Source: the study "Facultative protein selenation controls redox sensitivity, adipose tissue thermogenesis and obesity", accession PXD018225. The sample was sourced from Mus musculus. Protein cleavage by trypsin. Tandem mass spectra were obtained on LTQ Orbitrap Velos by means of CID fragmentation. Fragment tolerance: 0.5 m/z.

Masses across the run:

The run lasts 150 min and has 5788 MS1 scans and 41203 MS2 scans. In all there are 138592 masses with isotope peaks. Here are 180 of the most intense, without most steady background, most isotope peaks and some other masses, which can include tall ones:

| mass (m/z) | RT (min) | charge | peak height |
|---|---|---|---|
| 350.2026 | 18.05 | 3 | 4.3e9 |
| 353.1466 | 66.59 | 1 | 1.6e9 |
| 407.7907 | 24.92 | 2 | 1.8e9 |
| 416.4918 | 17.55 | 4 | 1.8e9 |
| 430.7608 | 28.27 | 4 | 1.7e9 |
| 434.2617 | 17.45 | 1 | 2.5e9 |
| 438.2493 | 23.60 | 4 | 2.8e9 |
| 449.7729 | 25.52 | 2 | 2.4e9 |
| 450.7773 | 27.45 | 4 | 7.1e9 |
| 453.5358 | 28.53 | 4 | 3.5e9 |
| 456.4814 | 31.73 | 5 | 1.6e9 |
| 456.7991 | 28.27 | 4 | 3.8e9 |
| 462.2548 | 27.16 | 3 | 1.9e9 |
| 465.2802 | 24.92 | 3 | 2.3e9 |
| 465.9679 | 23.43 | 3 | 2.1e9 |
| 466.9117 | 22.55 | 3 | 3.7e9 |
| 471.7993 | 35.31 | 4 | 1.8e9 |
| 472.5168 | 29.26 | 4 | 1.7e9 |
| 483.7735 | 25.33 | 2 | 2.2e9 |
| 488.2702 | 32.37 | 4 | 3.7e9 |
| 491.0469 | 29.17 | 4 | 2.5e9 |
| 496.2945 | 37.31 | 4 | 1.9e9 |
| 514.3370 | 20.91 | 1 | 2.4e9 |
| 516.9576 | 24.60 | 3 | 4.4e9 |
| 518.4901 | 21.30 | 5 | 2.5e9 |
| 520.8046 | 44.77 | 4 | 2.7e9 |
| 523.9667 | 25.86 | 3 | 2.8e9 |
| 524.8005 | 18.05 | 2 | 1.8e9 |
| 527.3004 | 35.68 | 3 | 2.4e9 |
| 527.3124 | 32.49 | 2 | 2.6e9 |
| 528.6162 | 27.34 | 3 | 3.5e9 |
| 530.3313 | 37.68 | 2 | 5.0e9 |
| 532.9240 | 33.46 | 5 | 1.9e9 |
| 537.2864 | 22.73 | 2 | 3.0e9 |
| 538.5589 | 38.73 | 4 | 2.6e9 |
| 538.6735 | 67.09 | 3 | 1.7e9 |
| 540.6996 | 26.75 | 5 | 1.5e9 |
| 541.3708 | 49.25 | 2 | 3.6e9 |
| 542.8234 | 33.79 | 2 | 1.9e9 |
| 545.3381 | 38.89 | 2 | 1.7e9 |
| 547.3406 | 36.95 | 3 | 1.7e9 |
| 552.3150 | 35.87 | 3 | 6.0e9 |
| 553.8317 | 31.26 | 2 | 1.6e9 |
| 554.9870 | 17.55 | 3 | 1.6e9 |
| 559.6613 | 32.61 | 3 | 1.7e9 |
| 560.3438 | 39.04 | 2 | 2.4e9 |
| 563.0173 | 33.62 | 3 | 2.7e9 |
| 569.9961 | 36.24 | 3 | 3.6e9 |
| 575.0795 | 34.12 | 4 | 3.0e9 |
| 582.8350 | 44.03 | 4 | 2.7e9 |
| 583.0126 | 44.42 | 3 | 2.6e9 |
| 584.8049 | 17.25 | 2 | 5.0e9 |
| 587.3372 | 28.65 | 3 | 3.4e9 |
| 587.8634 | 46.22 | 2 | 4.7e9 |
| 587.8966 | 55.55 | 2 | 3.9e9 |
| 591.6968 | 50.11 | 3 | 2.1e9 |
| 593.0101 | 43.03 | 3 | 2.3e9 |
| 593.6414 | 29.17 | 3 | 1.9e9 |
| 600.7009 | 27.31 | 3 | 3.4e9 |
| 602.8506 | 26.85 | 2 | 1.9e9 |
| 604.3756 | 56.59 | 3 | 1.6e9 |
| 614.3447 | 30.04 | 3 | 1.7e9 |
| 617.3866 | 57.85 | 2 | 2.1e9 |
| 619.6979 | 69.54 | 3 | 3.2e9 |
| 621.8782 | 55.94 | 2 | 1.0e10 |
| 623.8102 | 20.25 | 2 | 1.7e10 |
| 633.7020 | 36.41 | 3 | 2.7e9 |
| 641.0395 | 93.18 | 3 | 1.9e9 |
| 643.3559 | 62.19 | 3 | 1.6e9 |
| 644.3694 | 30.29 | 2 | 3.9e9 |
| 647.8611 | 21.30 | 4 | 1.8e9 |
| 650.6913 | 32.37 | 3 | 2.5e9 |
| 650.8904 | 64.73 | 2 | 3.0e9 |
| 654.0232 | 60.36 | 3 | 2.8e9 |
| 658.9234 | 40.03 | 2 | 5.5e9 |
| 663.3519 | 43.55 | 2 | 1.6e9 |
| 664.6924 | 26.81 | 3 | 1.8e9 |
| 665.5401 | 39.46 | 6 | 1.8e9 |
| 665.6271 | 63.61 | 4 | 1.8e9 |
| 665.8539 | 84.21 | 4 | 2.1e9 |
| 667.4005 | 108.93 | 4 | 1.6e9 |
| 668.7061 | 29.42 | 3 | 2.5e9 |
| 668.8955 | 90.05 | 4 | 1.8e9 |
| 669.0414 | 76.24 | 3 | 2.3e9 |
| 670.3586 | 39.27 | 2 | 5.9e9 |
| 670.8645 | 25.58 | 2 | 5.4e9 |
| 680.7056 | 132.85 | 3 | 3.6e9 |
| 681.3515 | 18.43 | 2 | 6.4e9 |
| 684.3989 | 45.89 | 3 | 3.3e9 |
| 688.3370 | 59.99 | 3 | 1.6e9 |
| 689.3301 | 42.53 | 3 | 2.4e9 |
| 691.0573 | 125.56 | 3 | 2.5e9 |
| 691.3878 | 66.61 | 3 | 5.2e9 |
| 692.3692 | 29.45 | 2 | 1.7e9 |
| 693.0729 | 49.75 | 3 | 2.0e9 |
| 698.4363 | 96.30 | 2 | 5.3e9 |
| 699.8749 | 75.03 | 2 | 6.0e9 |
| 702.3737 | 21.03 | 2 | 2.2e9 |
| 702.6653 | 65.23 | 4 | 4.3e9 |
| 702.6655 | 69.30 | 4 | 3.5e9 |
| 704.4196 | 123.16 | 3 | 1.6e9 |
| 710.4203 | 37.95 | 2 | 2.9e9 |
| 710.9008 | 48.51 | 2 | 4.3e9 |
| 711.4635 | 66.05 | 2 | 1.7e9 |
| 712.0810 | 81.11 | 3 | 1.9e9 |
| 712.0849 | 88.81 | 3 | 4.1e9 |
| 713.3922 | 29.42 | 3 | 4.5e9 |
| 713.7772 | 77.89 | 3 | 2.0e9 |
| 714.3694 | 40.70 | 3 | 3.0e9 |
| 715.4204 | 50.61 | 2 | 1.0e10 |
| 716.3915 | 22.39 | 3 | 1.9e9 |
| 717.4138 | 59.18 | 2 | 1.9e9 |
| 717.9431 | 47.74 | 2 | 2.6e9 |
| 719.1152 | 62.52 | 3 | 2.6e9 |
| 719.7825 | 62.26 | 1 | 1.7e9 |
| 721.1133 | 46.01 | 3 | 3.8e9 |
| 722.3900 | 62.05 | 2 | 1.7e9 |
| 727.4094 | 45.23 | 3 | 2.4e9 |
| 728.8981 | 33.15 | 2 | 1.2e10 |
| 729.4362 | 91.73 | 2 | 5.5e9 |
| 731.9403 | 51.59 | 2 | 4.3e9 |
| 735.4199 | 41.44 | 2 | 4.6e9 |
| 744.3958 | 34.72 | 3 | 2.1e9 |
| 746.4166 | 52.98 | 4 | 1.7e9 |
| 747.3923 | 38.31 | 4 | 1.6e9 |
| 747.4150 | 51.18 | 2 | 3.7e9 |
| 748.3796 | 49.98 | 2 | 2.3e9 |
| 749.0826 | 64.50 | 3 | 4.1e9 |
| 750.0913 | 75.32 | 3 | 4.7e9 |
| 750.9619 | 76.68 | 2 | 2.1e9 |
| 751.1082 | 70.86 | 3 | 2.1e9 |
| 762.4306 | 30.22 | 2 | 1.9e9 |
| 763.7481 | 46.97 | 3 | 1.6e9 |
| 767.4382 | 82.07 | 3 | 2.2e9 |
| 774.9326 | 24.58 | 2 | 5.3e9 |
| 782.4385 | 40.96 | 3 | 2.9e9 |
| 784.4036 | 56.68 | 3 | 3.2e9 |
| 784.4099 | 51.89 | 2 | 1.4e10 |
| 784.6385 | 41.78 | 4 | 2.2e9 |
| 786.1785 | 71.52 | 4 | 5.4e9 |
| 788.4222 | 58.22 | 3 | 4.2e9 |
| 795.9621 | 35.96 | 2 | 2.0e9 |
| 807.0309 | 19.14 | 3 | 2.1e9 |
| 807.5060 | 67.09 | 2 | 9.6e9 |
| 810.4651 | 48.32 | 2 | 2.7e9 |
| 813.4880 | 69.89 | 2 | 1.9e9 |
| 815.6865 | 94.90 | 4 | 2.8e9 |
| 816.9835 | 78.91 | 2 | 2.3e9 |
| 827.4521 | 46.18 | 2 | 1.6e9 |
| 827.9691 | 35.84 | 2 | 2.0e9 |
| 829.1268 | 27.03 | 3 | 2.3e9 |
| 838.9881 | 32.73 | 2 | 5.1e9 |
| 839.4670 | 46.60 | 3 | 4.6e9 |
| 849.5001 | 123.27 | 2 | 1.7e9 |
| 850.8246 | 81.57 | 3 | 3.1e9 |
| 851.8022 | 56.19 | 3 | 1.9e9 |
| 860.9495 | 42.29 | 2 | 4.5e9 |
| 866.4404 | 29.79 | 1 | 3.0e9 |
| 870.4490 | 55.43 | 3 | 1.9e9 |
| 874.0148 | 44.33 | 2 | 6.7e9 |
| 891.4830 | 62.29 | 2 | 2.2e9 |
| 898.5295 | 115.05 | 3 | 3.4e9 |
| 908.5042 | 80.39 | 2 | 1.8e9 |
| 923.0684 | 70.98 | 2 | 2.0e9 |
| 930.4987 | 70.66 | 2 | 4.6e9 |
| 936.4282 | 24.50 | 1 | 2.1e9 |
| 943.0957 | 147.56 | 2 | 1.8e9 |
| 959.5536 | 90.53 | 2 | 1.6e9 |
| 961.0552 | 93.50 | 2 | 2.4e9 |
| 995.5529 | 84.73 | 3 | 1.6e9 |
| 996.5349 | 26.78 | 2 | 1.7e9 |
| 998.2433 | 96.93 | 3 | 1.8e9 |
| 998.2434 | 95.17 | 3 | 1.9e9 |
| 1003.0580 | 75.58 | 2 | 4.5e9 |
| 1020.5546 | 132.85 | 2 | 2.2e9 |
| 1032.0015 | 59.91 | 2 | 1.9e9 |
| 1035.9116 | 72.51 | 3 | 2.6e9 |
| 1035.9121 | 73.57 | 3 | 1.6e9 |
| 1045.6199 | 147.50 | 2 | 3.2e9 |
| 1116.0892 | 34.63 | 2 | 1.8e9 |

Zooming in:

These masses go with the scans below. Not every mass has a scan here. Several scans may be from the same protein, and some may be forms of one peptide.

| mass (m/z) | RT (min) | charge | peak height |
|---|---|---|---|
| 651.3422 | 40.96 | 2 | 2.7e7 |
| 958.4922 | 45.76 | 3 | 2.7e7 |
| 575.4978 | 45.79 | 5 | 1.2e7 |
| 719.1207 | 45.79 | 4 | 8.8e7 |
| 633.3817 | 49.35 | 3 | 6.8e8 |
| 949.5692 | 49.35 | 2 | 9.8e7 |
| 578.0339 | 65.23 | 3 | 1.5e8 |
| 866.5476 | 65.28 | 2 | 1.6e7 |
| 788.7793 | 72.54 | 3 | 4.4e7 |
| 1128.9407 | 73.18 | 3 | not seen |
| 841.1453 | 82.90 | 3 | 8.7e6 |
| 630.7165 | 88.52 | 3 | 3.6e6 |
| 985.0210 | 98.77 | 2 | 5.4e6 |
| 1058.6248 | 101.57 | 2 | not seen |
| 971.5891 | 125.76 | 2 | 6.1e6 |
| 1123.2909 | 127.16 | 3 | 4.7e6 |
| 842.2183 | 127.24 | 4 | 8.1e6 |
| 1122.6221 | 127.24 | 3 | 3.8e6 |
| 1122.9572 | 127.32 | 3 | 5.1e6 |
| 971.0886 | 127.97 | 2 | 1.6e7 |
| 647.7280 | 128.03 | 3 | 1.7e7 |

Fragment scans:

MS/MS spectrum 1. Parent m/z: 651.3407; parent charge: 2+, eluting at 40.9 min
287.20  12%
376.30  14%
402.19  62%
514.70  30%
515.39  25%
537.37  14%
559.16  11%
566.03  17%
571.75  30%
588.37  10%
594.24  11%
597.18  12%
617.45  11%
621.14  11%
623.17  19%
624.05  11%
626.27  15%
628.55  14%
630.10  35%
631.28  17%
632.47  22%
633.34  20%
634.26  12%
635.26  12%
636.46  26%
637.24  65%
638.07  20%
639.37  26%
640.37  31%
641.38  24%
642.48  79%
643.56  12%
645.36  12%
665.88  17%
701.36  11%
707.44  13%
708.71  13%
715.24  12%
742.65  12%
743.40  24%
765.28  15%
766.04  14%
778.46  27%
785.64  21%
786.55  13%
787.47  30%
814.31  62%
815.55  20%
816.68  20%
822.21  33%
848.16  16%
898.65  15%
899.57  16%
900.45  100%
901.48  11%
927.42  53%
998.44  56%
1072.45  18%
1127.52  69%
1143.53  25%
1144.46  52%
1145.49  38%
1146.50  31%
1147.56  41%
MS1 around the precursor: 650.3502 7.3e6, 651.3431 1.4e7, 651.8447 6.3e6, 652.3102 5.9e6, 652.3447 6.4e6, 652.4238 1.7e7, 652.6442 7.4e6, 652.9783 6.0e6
Plausible peptides:
1) [TMT6plex]-GDLC[Nethylmaleimide]ALAER: 99%
Protein: Biogenesis of lysosome-related organelles complex 1 subunit 3 (Bloc1s3, Q5U5M8)
Fragment annotation: [(287.20, "b1+"), (402.19, "b2+"), (515.39, "b3+"), (559.16, "y5+"), (642.48, "precursor-H2O++"), (743.40, "b4+"), (787.47, "y6+"), (814.31, "b5+"), (900.45, "y7+"), (901.48, "y7+ iso1"), (927.42, "b6+"), (998.44, "b7+"), (1127.52, "b8+")]

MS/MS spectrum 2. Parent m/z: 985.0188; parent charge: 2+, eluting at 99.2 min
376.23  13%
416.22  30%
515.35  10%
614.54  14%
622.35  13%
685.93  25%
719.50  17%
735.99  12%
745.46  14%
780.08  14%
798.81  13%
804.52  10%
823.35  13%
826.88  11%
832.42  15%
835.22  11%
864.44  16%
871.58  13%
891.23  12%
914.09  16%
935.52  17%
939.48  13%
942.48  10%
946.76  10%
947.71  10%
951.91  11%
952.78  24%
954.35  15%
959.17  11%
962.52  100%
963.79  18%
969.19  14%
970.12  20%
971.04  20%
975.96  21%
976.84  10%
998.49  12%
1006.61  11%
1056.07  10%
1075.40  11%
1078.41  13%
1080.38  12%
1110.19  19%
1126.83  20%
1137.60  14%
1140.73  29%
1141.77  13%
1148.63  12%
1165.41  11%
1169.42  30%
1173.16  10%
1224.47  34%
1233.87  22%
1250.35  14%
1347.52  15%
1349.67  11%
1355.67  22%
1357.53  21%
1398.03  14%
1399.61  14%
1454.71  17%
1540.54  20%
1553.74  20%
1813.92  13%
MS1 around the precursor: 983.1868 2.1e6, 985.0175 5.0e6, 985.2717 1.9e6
Plausible peptides:
1) [TMT6plex]-ADVVMSMATDD[Dehydrated]FVK[TMT6plex]: 85%
Protein: Hydroxysteroid dehydrogenase-like protein 2 (Hsdl2, Q2TPA8)
Fragment annotation: [(376.23, "y1+"), (416.22, "b2+"), (515.35, "b3+"), (622.35, "y3+"), (719.50, "y4+"), (745.46, "b5+"), (804.52, "a6+"), (832.42, "b6+"), (935.52, "y6+"), (975.96, "precursor-H2O++"), (1006.61, "y7+"), (1137.60, "y8+"), (1224.47, "y9+"), (1347.52, "b11+"), (1355.67, "y10+"), (1454.71, "y11+"), (1553.74, "y12+")]

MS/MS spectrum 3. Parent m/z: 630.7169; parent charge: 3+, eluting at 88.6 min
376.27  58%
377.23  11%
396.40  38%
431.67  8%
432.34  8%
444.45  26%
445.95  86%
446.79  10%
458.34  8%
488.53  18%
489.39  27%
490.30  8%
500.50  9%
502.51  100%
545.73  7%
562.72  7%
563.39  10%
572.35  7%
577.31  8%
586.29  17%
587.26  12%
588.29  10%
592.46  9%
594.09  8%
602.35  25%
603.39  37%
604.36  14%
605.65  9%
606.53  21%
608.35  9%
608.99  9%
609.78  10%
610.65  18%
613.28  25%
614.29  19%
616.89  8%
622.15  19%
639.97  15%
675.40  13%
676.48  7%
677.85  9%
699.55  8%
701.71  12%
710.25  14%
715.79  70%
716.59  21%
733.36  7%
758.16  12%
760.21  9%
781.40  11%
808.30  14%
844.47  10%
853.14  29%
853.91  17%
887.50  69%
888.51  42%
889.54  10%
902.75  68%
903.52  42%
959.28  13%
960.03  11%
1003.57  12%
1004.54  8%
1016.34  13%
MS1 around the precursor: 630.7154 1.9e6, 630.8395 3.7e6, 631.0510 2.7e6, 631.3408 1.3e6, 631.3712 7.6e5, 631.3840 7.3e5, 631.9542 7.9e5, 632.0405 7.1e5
Plausible peptides:
1) [TMT6plex]-VIPHDVLPDWLK[TMT6plex]: 98%
Protein: Adiponectin receptor protein 2 (Adipor2, Q8BQS5)
Fragment annotation: [(376.27, "y1+"), (377.23, "y1+ iso1"), (396.40, "b5++"), (444.45, "y5++"), (445.95, "b6++"), (489.39, "y2+"), (490.30, "y2+ iso1"), (502.51, "b7++"), (608.35, "b9++ or y8++"), (675.40, "y3+"), (701.71, "b10++"), (758.16, "b11++"), (781.40, "y11++"), (887.50, "y5+"), (888.51, "y5+ iso1"), (1003.57, "b7+"), (1004.54, "b7+ iso1")]

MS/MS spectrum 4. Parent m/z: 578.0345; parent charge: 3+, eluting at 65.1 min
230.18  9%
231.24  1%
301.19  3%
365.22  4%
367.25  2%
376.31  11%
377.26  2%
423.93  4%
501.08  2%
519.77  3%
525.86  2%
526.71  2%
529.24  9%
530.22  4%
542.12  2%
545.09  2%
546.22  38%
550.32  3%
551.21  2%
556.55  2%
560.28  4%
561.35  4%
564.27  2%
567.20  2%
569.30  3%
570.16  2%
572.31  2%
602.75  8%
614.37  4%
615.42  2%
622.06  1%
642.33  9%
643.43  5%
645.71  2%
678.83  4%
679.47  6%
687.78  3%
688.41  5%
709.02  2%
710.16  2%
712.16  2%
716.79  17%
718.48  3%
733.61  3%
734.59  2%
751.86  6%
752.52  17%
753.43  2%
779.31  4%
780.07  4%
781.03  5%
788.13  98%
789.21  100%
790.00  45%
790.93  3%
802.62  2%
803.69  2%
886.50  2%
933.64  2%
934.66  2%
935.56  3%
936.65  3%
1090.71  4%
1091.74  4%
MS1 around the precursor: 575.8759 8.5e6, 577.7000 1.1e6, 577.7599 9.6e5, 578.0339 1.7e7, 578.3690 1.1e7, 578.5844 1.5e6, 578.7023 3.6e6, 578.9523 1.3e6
Plausible peptides:
1) [TMT6plex]-AC[Nethylmaleimide]IPFLK[TMT6plex]K[TMT6plex]: 99%
Protein: Hydroxysteroid dehydrogenase-like protein 2 (Hsdl2, Q2TPA8)
Fragment annotation: [(301.19, "b1+"), (376.31, "y1+"), (377.26, "y1+ iso1"), (529.24, "b2+"), (530.22, "b2+ iso1"), (546.22, "y5++"), (614.37, "a3+"), (642.33, "b3+"), (716.79, "y7++"), (733.61, "y2+"), (886.50, "b5+"), (1090.71, "y5+")]

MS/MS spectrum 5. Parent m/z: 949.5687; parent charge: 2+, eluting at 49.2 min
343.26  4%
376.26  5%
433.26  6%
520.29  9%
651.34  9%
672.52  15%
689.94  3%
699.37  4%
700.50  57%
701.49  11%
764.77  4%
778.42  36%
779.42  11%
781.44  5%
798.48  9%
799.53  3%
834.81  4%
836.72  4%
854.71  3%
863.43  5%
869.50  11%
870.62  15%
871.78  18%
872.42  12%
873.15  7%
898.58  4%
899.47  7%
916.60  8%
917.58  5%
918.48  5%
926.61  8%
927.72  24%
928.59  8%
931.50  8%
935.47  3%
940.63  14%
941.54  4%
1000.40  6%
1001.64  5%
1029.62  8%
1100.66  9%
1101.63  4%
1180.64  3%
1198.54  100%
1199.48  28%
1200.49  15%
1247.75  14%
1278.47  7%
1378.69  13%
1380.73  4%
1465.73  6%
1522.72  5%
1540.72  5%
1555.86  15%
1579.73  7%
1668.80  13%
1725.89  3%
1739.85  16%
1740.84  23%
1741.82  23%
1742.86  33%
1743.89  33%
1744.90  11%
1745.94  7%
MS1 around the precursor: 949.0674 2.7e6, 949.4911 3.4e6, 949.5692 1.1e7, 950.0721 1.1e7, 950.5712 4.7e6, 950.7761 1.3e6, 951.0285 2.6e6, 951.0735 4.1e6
Plausible peptides:
1) [TMT6plex]-LK[TMT6plex]PTMAFMSGK[TMT6plex]: 99%
Protein: Hydroxysteroid dehydrogenase-like protein 2 (Hsdl2, Q2TPA8)
Fragment annotation: [(343.26, "b1+"), (376.26, "y1+"), (433.26, "y2+"), (520.29, "y3+"), (651.34, "y4+"), (672.52, "a2+"), (689.94, "b8++"), (700.50, "b2+"), (701.49, "b2+ iso1"), (778.42, "y10++"), (781.44, "y5-NH3+"), (798.48, "y5+"), (799.53, "y5+ iso1"), (869.50, "y6+"), (870.62, "a4+"), (898.58, "b4+"), (940.63, "precursor-H2O++"), (1000.40, "y7+"), (1029.62, "b5+"), (1100.66, "b6+"), (1180.64, "y9-H2O+"), (1198.54, "y9+"), (1199.48, "y9+ iso1"), (1247.75, "b7+"), (1378.69, "b8+"), (1465.73, "b9+"), (1522.72, "b10+"), (1555.86, "y10+")]

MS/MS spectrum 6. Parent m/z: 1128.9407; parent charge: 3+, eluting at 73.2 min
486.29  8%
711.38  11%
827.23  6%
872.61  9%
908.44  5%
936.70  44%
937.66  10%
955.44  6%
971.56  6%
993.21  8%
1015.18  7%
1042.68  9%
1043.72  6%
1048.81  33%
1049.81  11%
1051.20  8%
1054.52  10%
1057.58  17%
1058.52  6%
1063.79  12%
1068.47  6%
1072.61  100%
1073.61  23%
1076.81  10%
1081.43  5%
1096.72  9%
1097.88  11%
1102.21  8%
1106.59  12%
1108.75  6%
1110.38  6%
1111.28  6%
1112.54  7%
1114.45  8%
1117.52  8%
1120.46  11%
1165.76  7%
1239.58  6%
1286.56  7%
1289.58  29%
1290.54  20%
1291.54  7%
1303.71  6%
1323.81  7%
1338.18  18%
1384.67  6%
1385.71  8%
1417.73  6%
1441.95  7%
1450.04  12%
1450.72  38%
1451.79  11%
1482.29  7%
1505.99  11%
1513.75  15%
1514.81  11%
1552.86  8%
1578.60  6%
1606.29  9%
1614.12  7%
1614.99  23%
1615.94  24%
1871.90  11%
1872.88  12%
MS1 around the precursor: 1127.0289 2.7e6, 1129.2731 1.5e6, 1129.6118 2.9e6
Plausible peptides:
1) [TMT6plex]-QQPQPFVQSMLPQK[TMT6plex]PHFGAVEETFR: 99%
Protein: Hydroxysteroid dehydrogenase-like protein 2 (Hsdl2, Q2TPA8)
Fragment annotation: [(486.29, "b2+"), (711.38, "b4+"), (908.44, "y8+"), (936.70, "y14++"), (955.44, "b6+"), (993.21, "y15++"), (1048.81, "b14++"), (1054.52, "b7+"), (1102.21, "y17++"), (1165.76, "b16++"), (1239.58, "b17++"), (1289.58, "y11+"), (1290.54, "y11+ iso1"), (1338.18, "y21++"), (1417.73, "b21++"), (1450.72, "y23++"), (1513.75, "b11+"), (1514.81, "b11+ iso1"), (1606.29, "b24++"), (1871.90, "y14+"), (1872.88, "y14+ iso1")]

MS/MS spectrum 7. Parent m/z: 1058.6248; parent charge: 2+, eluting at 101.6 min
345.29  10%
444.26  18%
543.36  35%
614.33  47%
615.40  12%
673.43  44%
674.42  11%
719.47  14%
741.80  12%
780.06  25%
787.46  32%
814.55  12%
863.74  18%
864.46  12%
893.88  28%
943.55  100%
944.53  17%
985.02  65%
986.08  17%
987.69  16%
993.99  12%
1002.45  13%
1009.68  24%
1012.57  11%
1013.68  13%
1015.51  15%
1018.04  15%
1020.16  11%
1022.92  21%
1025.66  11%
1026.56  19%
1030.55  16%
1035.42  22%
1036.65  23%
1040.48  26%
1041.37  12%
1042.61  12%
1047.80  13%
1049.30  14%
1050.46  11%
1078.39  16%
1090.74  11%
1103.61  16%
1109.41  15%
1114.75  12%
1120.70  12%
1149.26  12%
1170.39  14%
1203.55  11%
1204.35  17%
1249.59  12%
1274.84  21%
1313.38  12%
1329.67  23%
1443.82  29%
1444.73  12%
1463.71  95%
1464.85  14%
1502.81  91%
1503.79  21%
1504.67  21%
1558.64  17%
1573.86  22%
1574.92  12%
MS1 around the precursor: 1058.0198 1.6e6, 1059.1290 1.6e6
Plausible peptides:
1) [TMT6plex]-DVVAPYQTLLNPLSK[TMT6plex]: 99%
Protein: Transient receptor potential cation channel subfamily M member 7 (Trpm7, Q923J1)
Fragment annotation: [(345.29, "b1+"), (444.26, "b2+"), (543.36, "b3+"), (614.33, "b4+"), (615.40, "b4+ iso1"), (673.43, "y4+"), (674.42, "y4+ iso1"), (787.46, "y5+"), (1002.45, "b7+"), (1013.68, "y7+"), (1103.61, "b8+"), (1114.75, "y8+"), (1329.67, "b10+"), (1443.82, "b11+"), (1444.73, "b11+ iso1"), (1502.81, "y11+"), (1503.79, "y11+ iso1"), (1573.86, "y12+"), (1574.92, "y12+ iso1")]

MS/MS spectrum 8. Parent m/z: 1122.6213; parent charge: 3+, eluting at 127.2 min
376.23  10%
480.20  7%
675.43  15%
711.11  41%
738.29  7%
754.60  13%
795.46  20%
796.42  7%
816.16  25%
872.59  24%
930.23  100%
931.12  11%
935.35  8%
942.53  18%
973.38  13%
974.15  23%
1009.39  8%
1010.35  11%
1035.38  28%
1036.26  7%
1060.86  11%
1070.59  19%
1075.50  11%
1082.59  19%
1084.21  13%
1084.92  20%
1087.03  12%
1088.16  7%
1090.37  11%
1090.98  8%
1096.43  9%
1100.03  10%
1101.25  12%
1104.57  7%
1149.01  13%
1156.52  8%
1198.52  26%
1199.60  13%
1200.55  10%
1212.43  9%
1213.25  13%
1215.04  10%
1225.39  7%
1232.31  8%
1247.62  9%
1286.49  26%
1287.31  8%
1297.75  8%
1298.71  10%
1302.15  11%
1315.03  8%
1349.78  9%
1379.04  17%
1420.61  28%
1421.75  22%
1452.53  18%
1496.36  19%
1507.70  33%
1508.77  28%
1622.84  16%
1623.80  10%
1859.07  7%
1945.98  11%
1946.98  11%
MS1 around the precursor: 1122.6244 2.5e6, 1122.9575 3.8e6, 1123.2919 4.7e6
Plausible peptides:
1) [TMT6plex]-AK[TMT6plex]GEDTMSAAPLLDPIVQQFGQFSK[TMT6plex]: 99%
Protein: Death-inducer obliterator 1 (Dido1, Q8C9B9)
Fragment annotation: [(376.23, "y1+"), (480.20, "b5++"), (675.43, "b9++"), (711.11, "b10++"), (738.29, "y4+"), (754.60, "y11++"), (795.46, "y5+"), (796.42, "y5+ iso1"), (816.16, "b12++"), (872.59, "b13++"), (930.23, "b14++"), (942.53, "y6+"), (973.38, "y15++"), (1009.39, "y16++"), (1070.59, "y7+"), (1075.50, "b17-H2O++"), (1084.92, "b17++"), (1149.01, "b18++"), (1198.52, "y8+"), (1199.60, "y8+ iso1"), (1286.49, "b20++"), (1297.75, "y9+"), (1315.03, "b21++"), (1349.78, "b9+"), (1379.04, "b22++"), (1420.61, "b10+"), (1421.75, "b10+ iso1"), (1452.53, "b23++"), (1507.70, "y11+"), (1508.77, "y11+ iso1"), (1622.84, "y12+"), (1623.80, "y12+ iso1"), (1859.07, "b14+"), (1945.98, "y15+"), (1946.98, "y15+ iso1")]

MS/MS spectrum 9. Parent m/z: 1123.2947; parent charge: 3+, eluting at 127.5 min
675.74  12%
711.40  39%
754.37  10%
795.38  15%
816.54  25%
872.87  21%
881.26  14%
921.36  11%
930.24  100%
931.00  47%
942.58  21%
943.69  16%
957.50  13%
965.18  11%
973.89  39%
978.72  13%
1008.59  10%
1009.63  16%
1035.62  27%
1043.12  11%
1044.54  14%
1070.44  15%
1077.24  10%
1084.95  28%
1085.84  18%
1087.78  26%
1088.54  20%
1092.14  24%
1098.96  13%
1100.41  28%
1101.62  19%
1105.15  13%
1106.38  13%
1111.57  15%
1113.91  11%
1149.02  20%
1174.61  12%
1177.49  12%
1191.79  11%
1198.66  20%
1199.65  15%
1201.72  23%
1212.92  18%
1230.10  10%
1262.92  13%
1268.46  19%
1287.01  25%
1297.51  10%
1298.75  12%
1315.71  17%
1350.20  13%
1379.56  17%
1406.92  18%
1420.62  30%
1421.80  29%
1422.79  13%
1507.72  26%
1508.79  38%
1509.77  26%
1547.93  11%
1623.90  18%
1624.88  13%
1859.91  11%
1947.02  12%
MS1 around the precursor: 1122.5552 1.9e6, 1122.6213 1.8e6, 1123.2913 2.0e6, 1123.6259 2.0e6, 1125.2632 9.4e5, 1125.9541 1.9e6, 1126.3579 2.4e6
Plausible peptides:
1) [TMT6plex]-AK[TMT6plex]GEDTMSAAPLLDPIVQQFGQFSK[TMT6plex] via the M+2 peak: 90%
2) [TMT6plex]-AK[TMT6plex]GEDTMSAAPLLDPIVQ[Deamidated]QFGQFSK[TMT6plex] via the M+1 peak: 10%
Protein: Death-inducer obliterator 1 (Dido1, Q8C9B9)
Fragment annotation, assuming the first: [(754.37, "y11++"), (795.38, "y5+"), (872.87, "b13++"), (930.24, "b14++"), (942.58, "y6+"), (943.69, "y6+ iso1"), (973.89, "y15++"), (978.72, "b15++"), (1044.54, "y17++"), (1070.44, "y7+"), (1084.95, "b17++"), (1149.02, "b18++"), (1174.61, "b7-NH3+"), (1191.79, "b7+"), (1198.66, "y8+"), (1199.65, "y8+ iso1"), (1212.92, "b19++"), (1297.51, "y9+"), (1420.62, "b10+"), (1421.80, "b10+ iso1"), (1507.72, "y11+")]

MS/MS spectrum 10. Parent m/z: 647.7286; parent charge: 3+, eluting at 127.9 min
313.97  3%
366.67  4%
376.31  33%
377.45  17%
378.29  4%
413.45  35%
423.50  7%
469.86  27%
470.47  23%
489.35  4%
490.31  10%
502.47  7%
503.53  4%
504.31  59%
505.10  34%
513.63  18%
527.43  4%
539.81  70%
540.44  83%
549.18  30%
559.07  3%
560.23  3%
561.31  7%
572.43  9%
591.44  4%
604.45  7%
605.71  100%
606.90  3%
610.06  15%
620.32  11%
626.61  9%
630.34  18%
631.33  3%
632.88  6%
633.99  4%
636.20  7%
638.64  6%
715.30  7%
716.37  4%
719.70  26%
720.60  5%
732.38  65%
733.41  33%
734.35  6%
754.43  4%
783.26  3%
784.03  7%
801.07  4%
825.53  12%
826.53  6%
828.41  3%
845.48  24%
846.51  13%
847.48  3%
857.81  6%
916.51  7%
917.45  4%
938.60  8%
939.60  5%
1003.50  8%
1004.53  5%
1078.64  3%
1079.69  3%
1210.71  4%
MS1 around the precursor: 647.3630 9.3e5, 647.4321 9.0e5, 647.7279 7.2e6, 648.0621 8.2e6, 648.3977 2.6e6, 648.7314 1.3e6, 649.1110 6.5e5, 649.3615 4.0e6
Plausible peptides:
1) [TMT6plex]-VVVVQAISALC[Nethylmaleimide]QK[TMT6plex]: 99%
Protein: Coatomer subunit gamma-1 (Copg1, Q9QZE5)
Fragment annotation: [(366.67, "y3++"), (376.31, "y1+"), (413.45, "b6++"), (469.86, "b7++"), (502.47, "y6++"), (504.31, "y2+"), (513.63, "b8++"), (527.43, "b3+"), (539.81, "b9-H2O++"), (549.18, "b9++"), (605.71, "b10++"), (719.70, "b11++"), (732.38, "y3+"), (733.41, "y3+ iso1"), (754.43, "b5+"), (825.53, "b6+"), (826.53, "b6+ iso1"), (828.41, "y4-NH3+"), (845.48, "y4+"), (846.51, "y4+ iso1"), (916.51, "y5+"), (917.45, "y5+ iso1"), (938.60, "b7+"), (939.60, "b7+ iso1"), (1003.50, "y6+"), (1004.53, "y6+ iso1"), (1078.64, "b9-H2O+"), (1079.69, "b9-NH3+")]

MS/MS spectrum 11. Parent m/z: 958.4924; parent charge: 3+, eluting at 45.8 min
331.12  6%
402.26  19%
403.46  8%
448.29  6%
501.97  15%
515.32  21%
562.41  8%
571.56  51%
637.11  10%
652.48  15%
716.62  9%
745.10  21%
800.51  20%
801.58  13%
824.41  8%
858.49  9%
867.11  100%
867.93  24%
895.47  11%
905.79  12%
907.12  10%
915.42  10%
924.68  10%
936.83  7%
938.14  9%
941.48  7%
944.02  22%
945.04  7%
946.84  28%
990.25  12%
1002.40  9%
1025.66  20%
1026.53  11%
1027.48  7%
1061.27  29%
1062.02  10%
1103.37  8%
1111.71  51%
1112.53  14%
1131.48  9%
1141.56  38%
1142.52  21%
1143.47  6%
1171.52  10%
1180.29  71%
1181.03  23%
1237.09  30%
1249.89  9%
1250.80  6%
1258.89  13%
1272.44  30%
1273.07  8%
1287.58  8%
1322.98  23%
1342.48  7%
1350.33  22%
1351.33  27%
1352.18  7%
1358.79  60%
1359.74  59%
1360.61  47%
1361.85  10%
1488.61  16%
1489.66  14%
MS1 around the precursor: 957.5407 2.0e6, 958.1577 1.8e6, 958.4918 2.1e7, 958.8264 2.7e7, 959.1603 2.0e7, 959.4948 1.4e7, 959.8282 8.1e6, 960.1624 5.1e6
Plausible peptides:
1) [TMT6plex]-TAIHTAAMDMLGGSGVENQC[Nethylmaleimide]RK[TMT6plex]: 99%
Protein: Hydroxysteroid dehydrogenase-like protein 2 (Hsdl2, Q2TPA8)
Fragment annotation: [(331.12, "b1+"), (402.26, "b2+"), (448.29, "b7++"), (501.97, "y5++"), (515.32, "b3+"), (571.56, "b9++"), (652.48, "b4+"), (716.62, "y10++"), (745.10, "y11++"), (824.41, "b6+"), (867.11, "y13++"), (895.47, "b7+"), (915.42, "y14-H2O++"), (924.68, "y14++"), (936.83, "b17++"), (990.25, "y15++"), (1002.40, "y5+"), (1025.66, "y16++"), (1061.27, "y17++"), (1111.71, "y18++"), (1131.48, "y6+"), (1141.56, "b9+"), (1142.52, "b9+ iso1"), (1180.29, "y19++"), (1237.09, "y20++"), (1249.89, "b21++"), (1287.58, "y8+"), (1488.61, "y11+"), (1489.66, "y11+ iso1")]

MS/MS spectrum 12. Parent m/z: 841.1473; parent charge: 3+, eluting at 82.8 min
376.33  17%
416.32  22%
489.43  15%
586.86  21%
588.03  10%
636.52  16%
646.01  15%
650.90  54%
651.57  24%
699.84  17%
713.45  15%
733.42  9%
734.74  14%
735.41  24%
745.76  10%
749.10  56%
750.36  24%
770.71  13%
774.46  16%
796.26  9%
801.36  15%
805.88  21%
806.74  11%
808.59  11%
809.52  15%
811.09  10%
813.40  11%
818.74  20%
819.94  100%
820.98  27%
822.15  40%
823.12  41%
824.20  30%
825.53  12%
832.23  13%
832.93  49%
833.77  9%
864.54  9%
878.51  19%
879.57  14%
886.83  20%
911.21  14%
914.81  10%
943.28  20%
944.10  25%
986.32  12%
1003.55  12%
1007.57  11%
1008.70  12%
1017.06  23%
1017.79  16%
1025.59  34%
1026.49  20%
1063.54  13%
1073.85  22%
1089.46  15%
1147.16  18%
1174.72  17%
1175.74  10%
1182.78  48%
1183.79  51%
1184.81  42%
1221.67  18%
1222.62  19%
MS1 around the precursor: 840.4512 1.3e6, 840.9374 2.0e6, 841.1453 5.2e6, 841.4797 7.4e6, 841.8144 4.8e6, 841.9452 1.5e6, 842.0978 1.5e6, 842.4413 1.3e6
Plausible peptides:
1) [TMT6plex]-DC[Nethylmaleimide]EIK[TMT6plex]QPVFGANFIK[TMT6plex]: 99%
Protein: WW domain-binding protein 2 (Wbp2, P97765)
Fragment annotation: [(376.33, "y1+"), (489.43, "y2+"), (586.86, "b5++"), (636.52, "y3+"), (650.90, "b6++"), (733.42, "y4-NH3+"), (749.10, "b8++"), (750.36, "y4+"), (822.15, "b9++"), (878.51, "y6+"), (879.57, "y6+ iso1"), (886.83, "b11++"), (1017.06, "b13++"), (1025.59, "y7+"), (1026.49, "y7+ iso1"), (1073.85, "b14++"), (1089.46, "y14++"), (1221.67, "y9+")]

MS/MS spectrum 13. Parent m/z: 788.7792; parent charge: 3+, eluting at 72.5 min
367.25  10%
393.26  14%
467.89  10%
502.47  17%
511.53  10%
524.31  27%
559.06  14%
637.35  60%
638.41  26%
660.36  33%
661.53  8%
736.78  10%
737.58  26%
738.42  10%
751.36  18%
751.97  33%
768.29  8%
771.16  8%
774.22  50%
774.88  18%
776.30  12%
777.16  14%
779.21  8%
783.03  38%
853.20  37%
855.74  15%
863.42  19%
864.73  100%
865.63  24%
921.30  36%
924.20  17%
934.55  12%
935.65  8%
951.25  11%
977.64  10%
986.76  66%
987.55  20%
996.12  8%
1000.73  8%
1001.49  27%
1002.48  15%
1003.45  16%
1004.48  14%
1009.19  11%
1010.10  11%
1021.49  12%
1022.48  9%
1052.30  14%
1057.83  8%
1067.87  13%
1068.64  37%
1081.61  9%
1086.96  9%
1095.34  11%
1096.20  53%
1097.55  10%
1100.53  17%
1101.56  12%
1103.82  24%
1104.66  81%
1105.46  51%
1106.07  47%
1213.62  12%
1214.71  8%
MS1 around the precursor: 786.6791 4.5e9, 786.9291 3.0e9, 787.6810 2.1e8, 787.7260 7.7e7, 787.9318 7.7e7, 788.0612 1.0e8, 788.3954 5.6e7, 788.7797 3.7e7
Plausible peptides:
1) [TMT6plex]-YMLPEASILVTTRPSTISR: 99%
Protein: NLR family member X1 (Nlrx1, Q3TL44)
Fragment annotation: [(393.26, "b1+"), (524.31, "b2+"), (637.35, "b3+"), (638.41, "b3+ iso1"), (660.36, "y6+"), (661.53, "y6+ iso1"), (751.36, "y14++"), (774.88, "b12++"), (783.03, "precursor-H2O+++"), (853.20, "b13++"), (863.42, "b5+"), (864.73, "y16++"), (921.30, "y17++"), (934.55, "b6+"), (935.65, "b6+ iso1"), (986.76, "y18++"), (1000.73, "y9-H2O+"), (1003.45, "b7-H2O+"), (1021.49, "b7+"), (1022.48, "b7+ iso1"), (1052.30, "b17++")]

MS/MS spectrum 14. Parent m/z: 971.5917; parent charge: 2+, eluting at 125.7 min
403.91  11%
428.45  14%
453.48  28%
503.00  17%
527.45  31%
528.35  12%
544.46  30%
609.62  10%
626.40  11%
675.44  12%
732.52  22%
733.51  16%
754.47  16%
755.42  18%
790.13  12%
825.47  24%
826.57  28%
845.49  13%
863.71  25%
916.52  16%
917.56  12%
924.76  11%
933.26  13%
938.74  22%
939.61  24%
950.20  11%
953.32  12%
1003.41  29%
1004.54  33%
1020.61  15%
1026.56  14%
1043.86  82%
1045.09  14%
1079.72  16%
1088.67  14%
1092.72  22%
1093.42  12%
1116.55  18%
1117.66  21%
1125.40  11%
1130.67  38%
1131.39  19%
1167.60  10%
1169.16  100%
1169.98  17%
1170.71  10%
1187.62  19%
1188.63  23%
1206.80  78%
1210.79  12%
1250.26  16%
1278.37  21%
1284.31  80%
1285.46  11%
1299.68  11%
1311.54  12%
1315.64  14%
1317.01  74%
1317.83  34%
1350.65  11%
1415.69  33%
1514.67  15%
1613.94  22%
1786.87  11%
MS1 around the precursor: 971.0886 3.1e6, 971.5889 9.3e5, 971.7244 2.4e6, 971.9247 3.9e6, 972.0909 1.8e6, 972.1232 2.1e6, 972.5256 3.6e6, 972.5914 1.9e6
Compared with scan 10, this peptide measures about 1.00 Da heavier. Recurring here: scan 10's b3+, y3+, y4+, y5+ and y6+.
Plausible peptides:
1) [TMT6plex]-VVVVQ[Deamidated]AISALC[Nethylmaleimide]QK[TMT6plex]: 85%
2) [TMT6plex]-VVVVQAISALC[Nethylmaleimide]QK[TMT6plex] via the M+1 peak: 5%
Protein: Coatomer subunit gamma-1 (Copg1, Q9QZE5)
Fragment annotation, assuming the first: [(428.45, "b2+"), (527.45, "b3+"), (528.35, "b3+ iso1"), (626.40, "b4+"), (732.52, "y3+"), (755.42, "b5+"), (826.57, "b6+"), (845.49, "y4+"), (916.52, "y5+"), (917.56, "y5+ iso1"), (939.61, "b7+"), (1003.41, "y6+"), (1026.56, "b8+"), (1079.72, "b9-H2O+"), (1116.55, "y7+"), (1170.71, "y8-NH3+"), (1187.62, "y8+"), (1210.79, "b10+"), (1299.68, "y9-NH3+"), (1317.01, "y9+"), (1317.83, "y9+ iso1"), (1415.69, "y10+"), (1514.67, "y11+"), (1613.94, "y12+")]

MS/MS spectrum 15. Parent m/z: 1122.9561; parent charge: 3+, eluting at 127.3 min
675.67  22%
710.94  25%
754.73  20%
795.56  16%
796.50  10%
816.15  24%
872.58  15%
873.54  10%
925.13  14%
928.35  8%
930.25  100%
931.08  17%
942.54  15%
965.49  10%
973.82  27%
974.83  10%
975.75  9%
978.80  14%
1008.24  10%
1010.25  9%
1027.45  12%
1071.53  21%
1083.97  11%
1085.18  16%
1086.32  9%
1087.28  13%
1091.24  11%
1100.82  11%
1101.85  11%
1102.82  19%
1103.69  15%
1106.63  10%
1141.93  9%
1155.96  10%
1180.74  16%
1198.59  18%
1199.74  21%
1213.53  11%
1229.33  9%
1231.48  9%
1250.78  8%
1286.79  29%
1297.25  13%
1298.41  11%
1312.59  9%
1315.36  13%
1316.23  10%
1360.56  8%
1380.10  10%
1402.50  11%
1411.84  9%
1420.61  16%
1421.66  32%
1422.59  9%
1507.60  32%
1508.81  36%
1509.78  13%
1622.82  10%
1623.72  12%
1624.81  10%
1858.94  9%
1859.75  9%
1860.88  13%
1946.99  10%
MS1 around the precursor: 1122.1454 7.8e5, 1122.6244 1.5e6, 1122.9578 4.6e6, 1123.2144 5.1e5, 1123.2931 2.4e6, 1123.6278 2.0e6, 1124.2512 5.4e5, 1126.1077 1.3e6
Relative to scan 8, the neutral mass is about 1.00 Da heavier. Recurring here: scan 8's b12++, b13++, b14+, b14++, b20++, b21++, y5+ and y6+.
Plausible peptides:
1) [TMT6plex]-AK[TMT6plex]GEDTMSAAPLLDPIVQQ[Deamidated]FGQFSK[TMT6plex]: 75%
2) [TMT6plex]-AK[TMT6plex]GEDTMSAAPLLDPIVQQFGQFSK[TMT6plex] via the M+1 peak: 10%
3) [TMT6plex]-AK[TMT6plex]GEDTMSAAPLLDPIVQ[Deamidated]QFGQFSK[TMT6plex]: 5%
Protein: Death-inducer obliterator 1 (Dido1, Q8C9B9)
Fragment annotation, assuming the first: [(675.67, "b9++"), (710.94, "b10++"), (795.56, "y5+"), (796.50, "y5+ iso1"), (816.15, "b12++"), (872.58, "b13++"), (930.25, "b14++"), (942.54, "y6+"), (978.80, "b15++"), (1071.53, "y7+"), (1199.74, "y8+"), (1213.53, "b19++"), (1286.79, "b20++"), (1315.36, "b21++"), (1411.84, "y10+"), (1420.61, "b10+"), (1508.81, "y11+"), (1509.78, "y11+ iso1"), (1623.72, "y12+"), (1624.81, "y12+ iso1"), (1858.94, "b14+"), (1859.75, "b14+ iso1"), (1946.99, "y15+")]

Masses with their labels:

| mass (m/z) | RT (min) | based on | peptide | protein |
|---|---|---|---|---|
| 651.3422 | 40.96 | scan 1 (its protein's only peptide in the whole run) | [TMT6plex]-GDLC[Nethylmaleimide]ALAER | Bloc1s3 (rests on one peptide) |
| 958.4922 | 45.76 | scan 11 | [TMT6plex]-TAIHTAAMDMLGGSGVENQC[Nethylmaleimide]RK[TMT6plex] | Hsdl2 |
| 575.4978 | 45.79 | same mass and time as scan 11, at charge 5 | [TMT6plex]-TAIHTAAMDMLGGSGVENQC[Nethylmaleimide]RK[TMT6plex] | Hsdl2 |
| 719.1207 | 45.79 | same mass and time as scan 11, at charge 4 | [TMT6plex]-TAIHTAAMDMLGGSGVENQC[Nethylmaleimide]RK[TMT6plex] | Hsdl2 |
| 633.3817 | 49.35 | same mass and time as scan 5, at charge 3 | [TMT6plex]-LK[TMT6plex]PTMAFMSGK[TMT6plex] | Hsdl2 |
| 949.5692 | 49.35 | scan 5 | [TMT6plex]-LK[TMT6plex]PTMAFMSGK[TMT6plex] | Hsdl2 |
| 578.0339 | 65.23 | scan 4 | [TMT6plex]-AC[Nethylmaleimide]IPFLK[TMT6plex]K[TMT6plex] | Hsdl2 |
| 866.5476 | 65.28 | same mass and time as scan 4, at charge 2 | [TMT6plex]-AC[Nethylmaleimide]IPFLK[TMT6plex]K[TMT6plex] | Hsdl2 |
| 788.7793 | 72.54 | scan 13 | [TMT6plex]-YMLPEASILVTTRPSTISR | Nlrx1 |
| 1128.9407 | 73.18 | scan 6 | [TMT6plex]-QQPQPFVQSMLPQK[TMT6plex]PHFGAVEETFR | Hsdl2 |
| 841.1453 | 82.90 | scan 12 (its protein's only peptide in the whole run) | [TMT6plex]-DC[Nethylmaleimide]EIK[TMT6plex]QPVFGANFIK[TMT6plex] | Wbp2 (rests on one peptide) |
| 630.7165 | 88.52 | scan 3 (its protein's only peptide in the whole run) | [TMT6plex]-VIPHDVLPDWLK[TMT6plex] | Adipor2 (rests on one peptide) |
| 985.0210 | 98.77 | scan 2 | [TMT6plex]-ADVVMSMATDD[Dehydrated]FVK[TMT6plex] | Hsdl2 |
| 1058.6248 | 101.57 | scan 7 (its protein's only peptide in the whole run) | [TMT6plex]-DVVAPYQTLLNPLSK[TMT6plex] | Trpm7 (rests on one peptide) |
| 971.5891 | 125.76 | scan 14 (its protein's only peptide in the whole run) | [TMT6plex]-VVVVQ[Deamidated]AISALC[Nethylmaleimide]QK[TMT6plex] | Copg1 (rests on one peptide) |
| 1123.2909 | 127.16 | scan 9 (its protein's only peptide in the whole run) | [TMT6plex]-AK[TMT6plex]GEDTMSAAPLLDPIVQQFGQFSK[TMT6plex] via the M+2 peak | Dido1 (rests on one peptide) |
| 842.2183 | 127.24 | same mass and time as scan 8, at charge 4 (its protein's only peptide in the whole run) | [TMT6plex]-AK[TMT6plex]GEDTMSAAPLLDPIVQQFGQFSK[TMT6plex] | Dido1 (rests on one peptide) |
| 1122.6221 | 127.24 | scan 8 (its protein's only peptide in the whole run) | [TMT6plex]-AK[TMT6plex]GEDTMSAAPLLDPIVQQFGQFSK[TMT6plex] | Dido1 (rests on one peptide) |
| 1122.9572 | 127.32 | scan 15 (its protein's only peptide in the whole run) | [TMT6plex]-AK[TMT6plex]GEDTMSAAPLLDPIVQQ[Deamidated]FGQFSK[TMT6plex] (modification uncertain) | Dido1 (rests on one peptide) |
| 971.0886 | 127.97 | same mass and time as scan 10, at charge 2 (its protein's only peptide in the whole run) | [TMT6plex]-VVVVQAISALC[Nethylmaleimide]QK[TMT6plex] | Copg1 (rests on one peptide) |
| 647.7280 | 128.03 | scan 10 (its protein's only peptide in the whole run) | [TMT6plex]-VVVVQAISALC[Nethylmaleimide]QK[TMT6plex] | Copg1 (rests on one peptide) |

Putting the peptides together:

- Scans 2, 4, 5, 6 and 11: 5 peptides of Hydroxysteroid dehydrogenase-like protein 2 (Hsdl2, Q2TPA8). These scans cover residues 135-142, 199-220, 363-387, 437-450 and 456-466 of its 490 residues.